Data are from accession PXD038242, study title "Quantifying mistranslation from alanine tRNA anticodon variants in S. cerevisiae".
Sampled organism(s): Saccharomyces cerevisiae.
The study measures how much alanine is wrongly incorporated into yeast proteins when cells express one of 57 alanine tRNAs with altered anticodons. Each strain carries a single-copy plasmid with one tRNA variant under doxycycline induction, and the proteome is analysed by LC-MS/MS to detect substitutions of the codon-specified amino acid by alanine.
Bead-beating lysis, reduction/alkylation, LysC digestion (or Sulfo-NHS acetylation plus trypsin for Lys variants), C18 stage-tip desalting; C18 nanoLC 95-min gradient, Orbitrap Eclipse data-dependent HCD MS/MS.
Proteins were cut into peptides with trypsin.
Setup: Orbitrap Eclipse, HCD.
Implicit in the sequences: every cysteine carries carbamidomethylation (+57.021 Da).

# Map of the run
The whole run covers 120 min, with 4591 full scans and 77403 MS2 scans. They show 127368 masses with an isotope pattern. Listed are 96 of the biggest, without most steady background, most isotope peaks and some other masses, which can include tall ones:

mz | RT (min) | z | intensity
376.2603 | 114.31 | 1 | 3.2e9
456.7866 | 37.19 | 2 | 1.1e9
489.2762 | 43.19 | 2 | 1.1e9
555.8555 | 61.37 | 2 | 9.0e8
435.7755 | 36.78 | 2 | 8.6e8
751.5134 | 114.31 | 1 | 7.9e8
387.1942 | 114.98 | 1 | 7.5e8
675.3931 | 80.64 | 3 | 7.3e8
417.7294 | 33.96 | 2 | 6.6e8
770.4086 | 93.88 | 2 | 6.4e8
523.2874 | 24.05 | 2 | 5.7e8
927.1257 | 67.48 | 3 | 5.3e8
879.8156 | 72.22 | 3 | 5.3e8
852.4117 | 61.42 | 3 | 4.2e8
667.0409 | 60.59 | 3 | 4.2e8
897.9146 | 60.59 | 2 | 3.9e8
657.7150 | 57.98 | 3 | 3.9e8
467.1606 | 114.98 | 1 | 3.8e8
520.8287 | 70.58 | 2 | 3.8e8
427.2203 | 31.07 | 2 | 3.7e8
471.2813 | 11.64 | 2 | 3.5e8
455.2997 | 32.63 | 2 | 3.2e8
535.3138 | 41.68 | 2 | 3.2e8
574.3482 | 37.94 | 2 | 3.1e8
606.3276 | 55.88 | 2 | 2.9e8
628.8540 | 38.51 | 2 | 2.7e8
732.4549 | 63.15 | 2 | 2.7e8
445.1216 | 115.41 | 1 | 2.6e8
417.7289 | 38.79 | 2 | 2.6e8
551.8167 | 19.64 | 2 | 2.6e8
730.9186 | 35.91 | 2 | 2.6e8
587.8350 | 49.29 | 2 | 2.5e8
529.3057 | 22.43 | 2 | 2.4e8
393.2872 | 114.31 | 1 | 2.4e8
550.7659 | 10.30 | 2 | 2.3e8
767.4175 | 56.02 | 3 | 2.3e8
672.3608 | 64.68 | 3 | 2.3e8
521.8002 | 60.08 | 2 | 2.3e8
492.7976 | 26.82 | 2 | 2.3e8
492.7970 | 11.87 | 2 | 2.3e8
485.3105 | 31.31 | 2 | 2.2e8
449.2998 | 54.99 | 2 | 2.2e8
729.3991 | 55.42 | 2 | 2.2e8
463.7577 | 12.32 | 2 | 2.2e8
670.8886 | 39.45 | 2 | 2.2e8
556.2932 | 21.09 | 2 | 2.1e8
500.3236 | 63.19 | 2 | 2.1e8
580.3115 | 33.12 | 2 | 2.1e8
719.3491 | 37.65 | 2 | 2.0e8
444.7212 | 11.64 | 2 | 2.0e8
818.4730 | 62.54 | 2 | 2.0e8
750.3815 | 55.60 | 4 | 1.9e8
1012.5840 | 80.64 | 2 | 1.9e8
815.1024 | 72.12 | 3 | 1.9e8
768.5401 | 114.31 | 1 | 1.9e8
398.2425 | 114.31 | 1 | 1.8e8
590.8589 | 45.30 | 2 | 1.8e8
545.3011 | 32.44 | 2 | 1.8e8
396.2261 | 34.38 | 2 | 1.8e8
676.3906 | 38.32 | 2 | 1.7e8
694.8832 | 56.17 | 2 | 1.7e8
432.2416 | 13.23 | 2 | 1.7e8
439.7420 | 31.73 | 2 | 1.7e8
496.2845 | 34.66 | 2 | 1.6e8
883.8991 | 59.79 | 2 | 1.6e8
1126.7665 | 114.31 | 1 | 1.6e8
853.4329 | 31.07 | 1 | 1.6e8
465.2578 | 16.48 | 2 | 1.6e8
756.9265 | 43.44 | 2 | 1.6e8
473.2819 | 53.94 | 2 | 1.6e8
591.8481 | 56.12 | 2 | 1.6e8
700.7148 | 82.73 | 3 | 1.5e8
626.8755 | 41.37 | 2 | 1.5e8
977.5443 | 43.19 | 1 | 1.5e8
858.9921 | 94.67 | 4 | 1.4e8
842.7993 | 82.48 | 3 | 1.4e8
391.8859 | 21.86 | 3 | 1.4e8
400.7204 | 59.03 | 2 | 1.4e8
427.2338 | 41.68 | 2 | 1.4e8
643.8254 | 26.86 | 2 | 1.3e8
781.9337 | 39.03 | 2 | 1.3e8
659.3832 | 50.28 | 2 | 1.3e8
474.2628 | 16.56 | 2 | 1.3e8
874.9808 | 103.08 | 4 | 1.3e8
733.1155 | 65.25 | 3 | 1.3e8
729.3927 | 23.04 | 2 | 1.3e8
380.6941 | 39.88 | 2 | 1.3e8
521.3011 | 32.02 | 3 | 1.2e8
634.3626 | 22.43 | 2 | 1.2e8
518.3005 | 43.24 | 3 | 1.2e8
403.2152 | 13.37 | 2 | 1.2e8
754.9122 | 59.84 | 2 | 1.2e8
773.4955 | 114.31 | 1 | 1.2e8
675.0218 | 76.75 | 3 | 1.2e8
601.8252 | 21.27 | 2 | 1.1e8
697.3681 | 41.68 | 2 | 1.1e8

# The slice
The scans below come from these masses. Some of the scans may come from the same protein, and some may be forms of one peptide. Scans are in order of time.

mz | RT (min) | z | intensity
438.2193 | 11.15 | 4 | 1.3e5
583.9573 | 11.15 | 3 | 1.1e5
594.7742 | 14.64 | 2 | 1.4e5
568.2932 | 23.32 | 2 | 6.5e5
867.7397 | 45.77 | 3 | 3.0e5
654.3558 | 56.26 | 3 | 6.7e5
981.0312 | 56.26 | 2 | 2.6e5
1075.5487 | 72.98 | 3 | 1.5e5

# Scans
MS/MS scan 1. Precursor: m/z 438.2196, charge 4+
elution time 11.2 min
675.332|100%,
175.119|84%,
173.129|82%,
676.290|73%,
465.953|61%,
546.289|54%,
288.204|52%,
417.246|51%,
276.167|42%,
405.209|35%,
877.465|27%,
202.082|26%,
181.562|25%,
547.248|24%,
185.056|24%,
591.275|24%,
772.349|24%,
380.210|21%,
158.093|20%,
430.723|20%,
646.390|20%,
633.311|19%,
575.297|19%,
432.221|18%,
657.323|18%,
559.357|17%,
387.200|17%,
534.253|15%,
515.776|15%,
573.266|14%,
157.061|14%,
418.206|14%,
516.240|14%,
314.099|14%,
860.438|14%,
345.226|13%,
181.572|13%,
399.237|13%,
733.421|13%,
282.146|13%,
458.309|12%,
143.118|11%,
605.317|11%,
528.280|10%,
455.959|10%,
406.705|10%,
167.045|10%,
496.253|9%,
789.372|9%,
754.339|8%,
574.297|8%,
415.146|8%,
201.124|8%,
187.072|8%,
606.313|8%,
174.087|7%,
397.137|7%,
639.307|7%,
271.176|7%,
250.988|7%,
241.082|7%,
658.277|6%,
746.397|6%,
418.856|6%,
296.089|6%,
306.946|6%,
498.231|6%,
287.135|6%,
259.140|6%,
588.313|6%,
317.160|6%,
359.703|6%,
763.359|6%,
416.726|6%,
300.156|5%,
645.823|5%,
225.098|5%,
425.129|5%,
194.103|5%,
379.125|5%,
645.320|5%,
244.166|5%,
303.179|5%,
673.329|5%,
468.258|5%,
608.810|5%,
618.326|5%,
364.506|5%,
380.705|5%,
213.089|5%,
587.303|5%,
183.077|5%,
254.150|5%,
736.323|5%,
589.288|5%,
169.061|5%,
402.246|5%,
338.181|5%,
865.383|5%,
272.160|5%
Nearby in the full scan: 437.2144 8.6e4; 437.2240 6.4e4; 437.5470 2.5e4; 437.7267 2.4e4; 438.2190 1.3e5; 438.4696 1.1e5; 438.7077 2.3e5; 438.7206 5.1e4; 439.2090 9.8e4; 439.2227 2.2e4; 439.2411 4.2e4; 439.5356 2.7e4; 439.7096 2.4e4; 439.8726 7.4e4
Suggested sequence: K(ac)TSHHLNK(ac)EGEETR
Certainty: 0.85
Alternatives: n/a
Source protein: GTPase-activating protein GYP5 (GYP5, Q12344)
Ion assignments: 143.118 [a1]; 158.093 [y1-NH3]; 175.119 [y1]; 194.103 [y3-H2O++]; 244.166 [a2]; 254.150 [b2-H2O]; 259.140 [y2-NH3]; 272.160 [b2]; 276.167 [y2]; 287.135 [y5-H2O++]; 317.160 [b5++]; 387.200 [b9+++]; 405.209 [y3]; 430.723 [b7++]; 468.258 [a4]; 496.253 [b4]; 515.776 [b8++]; 516.240 [y4-H2O]; 534.253 [y4]; 573.266 [y5-H2O]; 591.275 [y5]; 605.317 [a5]; 608.810 [b10++]; 633.311 [b5]; 673.329 [b11++]; 746.397 [b6]; 860.438 [b7]

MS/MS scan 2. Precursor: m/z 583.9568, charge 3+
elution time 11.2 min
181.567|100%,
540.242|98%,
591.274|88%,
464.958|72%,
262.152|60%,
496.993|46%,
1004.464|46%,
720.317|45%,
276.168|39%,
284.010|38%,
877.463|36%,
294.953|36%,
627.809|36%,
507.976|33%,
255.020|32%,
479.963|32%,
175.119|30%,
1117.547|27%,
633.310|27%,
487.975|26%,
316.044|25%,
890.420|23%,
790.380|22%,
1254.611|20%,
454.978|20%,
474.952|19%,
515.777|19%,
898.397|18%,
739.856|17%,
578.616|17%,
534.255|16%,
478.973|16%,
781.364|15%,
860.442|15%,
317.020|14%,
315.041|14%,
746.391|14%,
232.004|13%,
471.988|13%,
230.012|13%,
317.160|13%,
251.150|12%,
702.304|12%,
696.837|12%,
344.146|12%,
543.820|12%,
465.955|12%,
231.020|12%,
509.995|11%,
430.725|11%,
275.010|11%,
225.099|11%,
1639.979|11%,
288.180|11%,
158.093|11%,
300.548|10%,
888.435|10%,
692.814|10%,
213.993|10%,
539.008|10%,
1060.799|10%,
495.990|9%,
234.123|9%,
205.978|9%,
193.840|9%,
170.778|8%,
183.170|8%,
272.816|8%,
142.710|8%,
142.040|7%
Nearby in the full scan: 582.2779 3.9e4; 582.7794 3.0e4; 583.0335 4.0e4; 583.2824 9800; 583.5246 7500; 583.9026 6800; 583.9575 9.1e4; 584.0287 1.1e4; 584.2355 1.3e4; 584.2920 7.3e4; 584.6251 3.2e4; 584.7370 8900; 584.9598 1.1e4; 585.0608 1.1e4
The same neutral mass as scan 1, at another charge and at about the same time. The peaks in common include that scan's b6, b7, b7++, b8++, y1, y2, y4 and y5.
Suggested sequence: K(ac)TSHHLNK(ac)EGEETR
Certainty: 0.90
Alternatives: n/a
Source protein: GTPase-activating protein GYP5 (GYP5, Q12344)
Ion assignments: 158.093 [y1-NH3]; 175.119 [y1]; 276.168 [y2]; 317.160 [b5++]; 430.725 [b7++]; 515.777 [b8++]; 534.255 [y4]; 591.274 [y5]; 627.809 [y10++]; 633.310 [b5]; 702.304 [y6-H2O]; 720.317 [y6]; 739.856 [y12++]; 746.391 [b6]; 781.364 [y13-H2O++]; 790.380 [y13++]; 860.442 [b7]; 890.420 [y7]; 1004.464 [y8]; 1117.547 [y9]; 1254.611 [y10]

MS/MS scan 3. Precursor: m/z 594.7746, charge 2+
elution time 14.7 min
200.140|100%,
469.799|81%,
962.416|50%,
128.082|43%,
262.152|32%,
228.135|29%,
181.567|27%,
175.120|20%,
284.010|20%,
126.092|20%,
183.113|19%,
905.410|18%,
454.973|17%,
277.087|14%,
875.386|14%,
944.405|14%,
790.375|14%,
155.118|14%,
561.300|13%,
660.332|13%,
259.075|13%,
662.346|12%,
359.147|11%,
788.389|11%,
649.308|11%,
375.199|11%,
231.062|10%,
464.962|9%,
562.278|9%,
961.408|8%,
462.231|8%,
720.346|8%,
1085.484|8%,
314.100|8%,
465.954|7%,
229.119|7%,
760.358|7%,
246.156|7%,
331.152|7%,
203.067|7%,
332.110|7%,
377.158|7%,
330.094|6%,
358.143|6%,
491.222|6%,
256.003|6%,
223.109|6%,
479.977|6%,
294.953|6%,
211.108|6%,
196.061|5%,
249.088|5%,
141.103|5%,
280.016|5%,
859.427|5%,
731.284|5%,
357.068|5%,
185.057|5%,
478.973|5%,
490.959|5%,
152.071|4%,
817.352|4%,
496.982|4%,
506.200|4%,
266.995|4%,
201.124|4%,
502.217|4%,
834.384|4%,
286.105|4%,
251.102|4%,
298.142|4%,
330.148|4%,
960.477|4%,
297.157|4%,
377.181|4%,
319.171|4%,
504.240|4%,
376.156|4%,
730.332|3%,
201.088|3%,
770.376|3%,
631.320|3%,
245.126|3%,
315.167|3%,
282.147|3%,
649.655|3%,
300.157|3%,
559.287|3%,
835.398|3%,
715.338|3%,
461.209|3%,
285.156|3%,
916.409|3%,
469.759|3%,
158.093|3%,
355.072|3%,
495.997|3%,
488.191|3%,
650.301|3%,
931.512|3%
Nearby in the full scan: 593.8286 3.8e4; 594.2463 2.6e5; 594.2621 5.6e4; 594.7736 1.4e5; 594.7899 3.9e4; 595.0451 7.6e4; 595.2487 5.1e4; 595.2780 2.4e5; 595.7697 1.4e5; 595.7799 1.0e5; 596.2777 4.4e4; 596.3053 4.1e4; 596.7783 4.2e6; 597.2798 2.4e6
Suggested sequence: no peptide assigned

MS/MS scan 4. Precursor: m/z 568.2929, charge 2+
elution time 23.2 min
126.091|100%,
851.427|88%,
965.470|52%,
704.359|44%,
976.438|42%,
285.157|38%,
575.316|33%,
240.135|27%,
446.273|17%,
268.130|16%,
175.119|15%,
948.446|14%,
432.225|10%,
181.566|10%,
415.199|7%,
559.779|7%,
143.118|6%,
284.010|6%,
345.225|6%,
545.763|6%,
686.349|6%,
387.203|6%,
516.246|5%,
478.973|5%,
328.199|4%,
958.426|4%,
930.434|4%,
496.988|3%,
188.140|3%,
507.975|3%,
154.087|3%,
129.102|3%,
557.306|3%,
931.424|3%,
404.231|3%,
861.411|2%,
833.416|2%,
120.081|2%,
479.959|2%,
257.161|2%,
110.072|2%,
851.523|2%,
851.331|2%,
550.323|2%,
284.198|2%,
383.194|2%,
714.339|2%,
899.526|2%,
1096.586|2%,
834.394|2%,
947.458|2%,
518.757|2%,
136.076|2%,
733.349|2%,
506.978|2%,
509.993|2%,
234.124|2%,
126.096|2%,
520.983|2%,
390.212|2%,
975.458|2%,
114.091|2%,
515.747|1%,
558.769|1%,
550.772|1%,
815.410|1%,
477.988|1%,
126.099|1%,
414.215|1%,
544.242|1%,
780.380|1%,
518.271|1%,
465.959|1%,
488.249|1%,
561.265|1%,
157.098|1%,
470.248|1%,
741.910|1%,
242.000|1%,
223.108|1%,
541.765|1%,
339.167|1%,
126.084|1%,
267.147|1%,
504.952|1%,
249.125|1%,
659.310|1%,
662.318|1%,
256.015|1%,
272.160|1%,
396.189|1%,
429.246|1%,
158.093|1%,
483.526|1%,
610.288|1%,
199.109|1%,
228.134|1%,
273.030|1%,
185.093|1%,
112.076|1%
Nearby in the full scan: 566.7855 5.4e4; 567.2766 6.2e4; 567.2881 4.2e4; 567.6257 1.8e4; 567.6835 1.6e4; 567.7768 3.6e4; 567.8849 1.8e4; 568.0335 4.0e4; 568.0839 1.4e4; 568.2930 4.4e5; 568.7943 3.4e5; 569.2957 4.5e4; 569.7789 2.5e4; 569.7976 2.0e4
Suggested sequence: K(ac)NFEETK(ac)R
Certainty: 0.90
Alternatives: n/a
Source protein: GTPase-activating protein GYP5 (GYP5, Q12344)
Ion assignments: 120.081 [imm. F]; 126.091 [imm. K(ac)-NH3]; 143.118 [a1]; 158.093 [y1-NH3]; 175.119 [y1]; 257.161 [a2]; 267.147 [b2-H2O]; 268.130 [b2-NH3]; 272.160 [internal-TK(ac)]; 285.157 [b2]; 328.199 [y2-NH3]; 345.225 [y2]; 404.231 [a3]; 414.215 [b3-H2O]; 415.199 [b3-NH3]; 429.246 [y3-NH3]; 432.225 [b3]; 446.273 [y3]; 544.242 [b4-NH3]; 557.306 [y4-H2O]; 559.779 [prec-NH3++]; 561.265 [b4]; 575.316 [y4]; 686.349 [y5-H2O]; 704.359 [y5]; 833.416 [y6-H2O]; 834.394 [y6-NH3]; 851.427 [y6]; 947.458 [y7-H2O]; 948.446 [y7-NH3]; 965.470 [y7]

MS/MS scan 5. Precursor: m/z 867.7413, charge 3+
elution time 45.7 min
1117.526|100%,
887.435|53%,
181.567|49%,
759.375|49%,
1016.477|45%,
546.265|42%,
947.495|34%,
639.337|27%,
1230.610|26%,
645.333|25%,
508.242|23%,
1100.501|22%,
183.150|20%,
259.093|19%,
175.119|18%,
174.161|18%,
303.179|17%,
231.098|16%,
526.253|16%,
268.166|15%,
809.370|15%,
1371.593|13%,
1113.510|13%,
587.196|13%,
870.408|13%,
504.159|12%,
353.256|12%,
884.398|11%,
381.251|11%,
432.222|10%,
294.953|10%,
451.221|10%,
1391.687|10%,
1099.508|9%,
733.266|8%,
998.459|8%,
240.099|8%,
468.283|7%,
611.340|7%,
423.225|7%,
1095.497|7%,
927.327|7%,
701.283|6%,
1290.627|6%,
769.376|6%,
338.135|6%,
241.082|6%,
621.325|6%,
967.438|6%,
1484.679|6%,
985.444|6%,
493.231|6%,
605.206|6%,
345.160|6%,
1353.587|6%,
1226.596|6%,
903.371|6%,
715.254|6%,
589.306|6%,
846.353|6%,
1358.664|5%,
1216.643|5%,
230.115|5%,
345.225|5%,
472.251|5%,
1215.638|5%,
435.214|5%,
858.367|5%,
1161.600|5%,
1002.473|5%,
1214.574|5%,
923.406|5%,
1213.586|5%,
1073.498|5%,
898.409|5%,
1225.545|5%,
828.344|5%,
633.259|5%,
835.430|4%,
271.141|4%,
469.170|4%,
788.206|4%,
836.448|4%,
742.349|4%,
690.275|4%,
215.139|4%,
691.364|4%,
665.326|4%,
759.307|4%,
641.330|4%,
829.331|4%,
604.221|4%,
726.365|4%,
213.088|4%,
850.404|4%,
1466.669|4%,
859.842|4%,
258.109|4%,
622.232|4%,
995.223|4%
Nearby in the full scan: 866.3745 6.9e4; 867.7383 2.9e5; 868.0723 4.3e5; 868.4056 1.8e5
Suggested sequence: EEPIGISGDEDTQITEQNVNEQR
Certainty: 0.99
Alternatives: n/a
Source protein: GTPase-activating protein GYP5 (GYP5, Q12344)
Ion assignments: 175.119 [y1]; 215.139 [internal-IT]; 230.115 [internal-TQ]; 231.098 [a2]; 240.099 [internal-EQ-H2O]; 241.082 [b2-H2O]; 258.109 [internal-EQ]; 259.093 [b2]; 268.166 [internal-PIG]; 303.179 [y2]; 338.135 [b3-H2O]; 381.251 [internal-PIGI]; 432.222 [y3]; 435.214 [y7-H2O++]; 451.221 [b4-H2O]; 468.283 [internal-PIGIS]; 508.242 [b5-H2O]; 526.253 [b5]; 546.265 [y4]; 611.340 [a6]; 621.325 [b6-H2O]; 639.337 [b6]; 645.333 [y5]; 726.365 [b7]; 742.349 [y6-NH3]; 759.375 [y6]; 870.408 [y7-NH3]; 887.435 [y7]; 898.409 [b9]; 998.459 [y8-H2O]; 1016.477 [y8]; 1099.508 [y9-H2O]; 1100.501 [y9-NH3]; 1117.526 [y9]; 1213.586 [y10-NH3]; 1230.610 [y10]; 1353.587 [b13-H2O]; 1358.664 [y11]; 1371.593 [b13]; 1466.669 [b14-H2O]; 1484.679 [b14]

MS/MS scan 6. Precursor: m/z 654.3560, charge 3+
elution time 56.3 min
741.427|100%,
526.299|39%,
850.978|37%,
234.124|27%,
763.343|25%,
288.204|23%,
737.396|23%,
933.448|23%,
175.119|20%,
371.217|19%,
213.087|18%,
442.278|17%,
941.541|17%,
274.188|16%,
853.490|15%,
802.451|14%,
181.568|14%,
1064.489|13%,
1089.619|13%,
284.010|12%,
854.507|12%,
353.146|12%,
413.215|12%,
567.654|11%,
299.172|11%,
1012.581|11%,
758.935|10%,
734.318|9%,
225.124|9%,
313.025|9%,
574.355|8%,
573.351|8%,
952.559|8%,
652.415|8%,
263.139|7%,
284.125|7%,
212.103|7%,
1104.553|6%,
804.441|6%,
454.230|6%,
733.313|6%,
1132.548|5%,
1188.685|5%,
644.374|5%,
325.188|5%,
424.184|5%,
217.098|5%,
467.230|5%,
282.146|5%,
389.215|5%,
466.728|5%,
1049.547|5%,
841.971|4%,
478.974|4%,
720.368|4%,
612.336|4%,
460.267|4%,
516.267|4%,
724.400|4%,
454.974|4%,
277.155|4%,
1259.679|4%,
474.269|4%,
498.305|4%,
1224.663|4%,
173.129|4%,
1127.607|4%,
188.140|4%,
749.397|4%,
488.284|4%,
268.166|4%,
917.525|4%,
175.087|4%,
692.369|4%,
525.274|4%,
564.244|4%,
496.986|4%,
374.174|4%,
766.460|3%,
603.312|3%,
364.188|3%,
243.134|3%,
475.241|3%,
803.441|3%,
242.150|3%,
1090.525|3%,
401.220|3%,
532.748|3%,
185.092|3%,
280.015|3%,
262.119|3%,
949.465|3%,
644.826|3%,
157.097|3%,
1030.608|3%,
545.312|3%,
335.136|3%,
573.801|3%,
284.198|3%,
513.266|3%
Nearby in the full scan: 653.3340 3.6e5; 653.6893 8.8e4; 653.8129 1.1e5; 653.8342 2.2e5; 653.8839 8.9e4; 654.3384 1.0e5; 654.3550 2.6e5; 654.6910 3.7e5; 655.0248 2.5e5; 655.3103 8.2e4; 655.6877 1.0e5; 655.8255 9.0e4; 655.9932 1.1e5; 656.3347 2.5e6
Suggested sequence: K(ac)QNLPNPDASLPK(ac)ADLR
Certainty: 0.90
Alternatives: n/a
Source protein: GTPase-activating protein GYP5 (GYP5, Q12344)
Ion assignments: 175.119 [y1]; 282.146 [b2-NH3]; 284.125 [internal-PDA]; 288.204 [y2]; 299.172 [b2]; 325.188 [internal-NLP]; 371.217 [y6++]; 413.215 [b3]; 424.184 [internal-PNPD]; 454.230 [internal-PK(ac)AD]; 466.728 [b8-NH3++]; 467.230 [b8-NH3++ isotope]; 474.269 [y4]; 475.241 [b8++]; 498.305 [a4]; 526.299 [b4]; 644.374 [y5]; 720.368 [b6-NH3]; 724.400 [y6-NH3]; 737.396 [b6]; 741.427 [y6]; 854.507 [y7]; 941.541 [y8]; 1012.581 [y9]; 1090.525 [b10-NH3]; 1127.607 [y10]; 1224.663 [y11]

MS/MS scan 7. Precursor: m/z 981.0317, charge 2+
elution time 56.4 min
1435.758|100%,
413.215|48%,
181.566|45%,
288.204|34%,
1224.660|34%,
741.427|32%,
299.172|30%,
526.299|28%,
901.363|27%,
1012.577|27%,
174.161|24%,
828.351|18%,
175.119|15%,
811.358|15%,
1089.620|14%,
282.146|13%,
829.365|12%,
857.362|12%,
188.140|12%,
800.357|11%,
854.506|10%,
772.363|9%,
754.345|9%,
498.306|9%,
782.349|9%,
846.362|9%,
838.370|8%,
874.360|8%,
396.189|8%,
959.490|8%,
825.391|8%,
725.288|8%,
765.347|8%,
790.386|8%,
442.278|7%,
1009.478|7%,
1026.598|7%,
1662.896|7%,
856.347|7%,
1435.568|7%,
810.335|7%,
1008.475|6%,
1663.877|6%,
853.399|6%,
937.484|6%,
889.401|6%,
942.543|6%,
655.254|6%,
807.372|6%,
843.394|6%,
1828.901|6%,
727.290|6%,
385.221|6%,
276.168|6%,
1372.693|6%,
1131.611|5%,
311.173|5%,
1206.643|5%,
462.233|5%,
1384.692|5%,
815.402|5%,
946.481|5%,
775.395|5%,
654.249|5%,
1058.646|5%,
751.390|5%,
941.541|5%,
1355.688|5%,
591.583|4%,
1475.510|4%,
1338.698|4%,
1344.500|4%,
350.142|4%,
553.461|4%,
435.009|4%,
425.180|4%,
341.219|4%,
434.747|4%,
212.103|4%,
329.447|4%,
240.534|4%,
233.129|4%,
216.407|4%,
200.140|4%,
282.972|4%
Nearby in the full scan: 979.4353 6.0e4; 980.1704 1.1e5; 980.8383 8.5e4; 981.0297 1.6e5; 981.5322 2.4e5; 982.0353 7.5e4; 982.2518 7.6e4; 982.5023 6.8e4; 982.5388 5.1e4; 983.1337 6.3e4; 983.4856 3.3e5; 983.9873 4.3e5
Same neutral mass as scan 6, in a different charge state and at about the same time. Recurring here: scan 6's b4, y1, y2, y6, y7, y8, y9 and y11.
Suggested sequence: K(ac)QNLPNPDASLPK(ac)ADLR
Certainty: 0.90
Alternatives: n/a
Source protein: GTPase-activating protein GYP5 (GYP5, Q12344)
Ion assignments: 175.119 [y1]; 212.103 [internal-PN]; 282.146 [b2-NH3]; 288.204 [y2]; 299.172 [b2]; 385.221 [a3]; 396.189 [b3-NH3]; 413.215 [b3]; 498.306 [a4]; 526.299 [b4]; 741.427 [y6]; 854.506 [y7]; 941.541 [y8]; 1012.577 [y9]; 1206.643 [y11-H2O]; 1224.660 [y11]; 1338.698 [y12]; 1435.758 [y13]; 1662.896 [y15]

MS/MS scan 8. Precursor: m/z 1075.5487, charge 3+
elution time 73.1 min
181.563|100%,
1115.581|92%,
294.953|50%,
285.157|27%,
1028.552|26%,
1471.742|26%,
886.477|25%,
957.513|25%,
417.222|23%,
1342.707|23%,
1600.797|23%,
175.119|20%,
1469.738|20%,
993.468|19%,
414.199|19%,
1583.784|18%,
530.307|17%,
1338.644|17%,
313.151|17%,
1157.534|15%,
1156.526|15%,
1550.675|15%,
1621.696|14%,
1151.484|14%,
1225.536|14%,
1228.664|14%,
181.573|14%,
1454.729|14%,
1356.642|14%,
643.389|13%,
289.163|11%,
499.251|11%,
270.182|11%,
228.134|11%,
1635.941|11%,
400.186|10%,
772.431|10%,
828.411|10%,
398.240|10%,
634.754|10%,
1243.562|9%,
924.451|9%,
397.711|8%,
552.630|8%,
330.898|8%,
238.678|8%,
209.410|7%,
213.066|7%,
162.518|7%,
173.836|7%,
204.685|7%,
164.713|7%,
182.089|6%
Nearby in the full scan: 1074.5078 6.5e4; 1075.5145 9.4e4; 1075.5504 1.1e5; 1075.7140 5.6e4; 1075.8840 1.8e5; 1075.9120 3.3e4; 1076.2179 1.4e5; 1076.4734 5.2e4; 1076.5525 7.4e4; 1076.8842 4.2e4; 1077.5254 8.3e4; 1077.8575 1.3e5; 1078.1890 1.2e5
Suggested sequence: EAQK(ac)LEHDYSILNK(ac)ENISAANELIQNR
Certainty: 0.90
Alternatives: n/a
Source protein: GTPase-activating protein GYP5 (GYP5, Q12344)
Ion assignments: 175.119 [y1]; 228.134 [internal-LN]; 285.157 [internal-NK(ac)]; 289.163 [y2]; 398.240 [internal-LNK(ac)]; 414.199 [internal-NK(ac)E]; 417.222 [y3]; 499.251 [b4]; 530.307 [y4]; 643.389 [y5]; 772.431 [y6]; 886.477 [y7]; 957.513 [y8]; 993.468 [b8]; 1028.552 [y9]; 1115.581 [y10]; 1156.526 [b9]; 1157.534 [b9 isotope]; 1228.664 [y11]; 1243.562 [b10]; 1338.644 [b11-H2O]; 1342.707 [y12]; 1356.642 [b11]; 1454.729 [y13-NH3]; 1469.738 [b12]; 1471.742 [y13]; 1583.784 [b13]

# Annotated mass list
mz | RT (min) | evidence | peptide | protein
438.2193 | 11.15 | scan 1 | K(ac)TSHHLNK(ac)EGEETR | GYP5
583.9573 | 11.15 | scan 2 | K(ac)TSHHLNK(ac)EGEETR | GYP5
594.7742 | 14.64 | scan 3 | unlabelled | -
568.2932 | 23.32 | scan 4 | K(ac)NFEETK(ac)R | GYP5
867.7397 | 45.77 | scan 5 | EEPIGISGDEDTQITEQNVNEQR | GYP5
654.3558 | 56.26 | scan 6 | K(ac)QNLPNPDASLPK(ac)ADLR | GYP5
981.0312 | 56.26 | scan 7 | K(ac)QNLPNPDASLPK(ac)ADLR | GYP5
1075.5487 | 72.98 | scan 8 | EAQK(ac)LEHDYSILNK(ac)ENISAANELIQNR | GYP5

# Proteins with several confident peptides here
- Scans 1, 2, 4, 5, 6, 7 and 8: 5 peptides of GTPase-activating protein GYP5 (GYP5, Q12344). These scans cover residues 78-100, 330-337, 368-381, 754-780 and 810-826 of its 894 residues.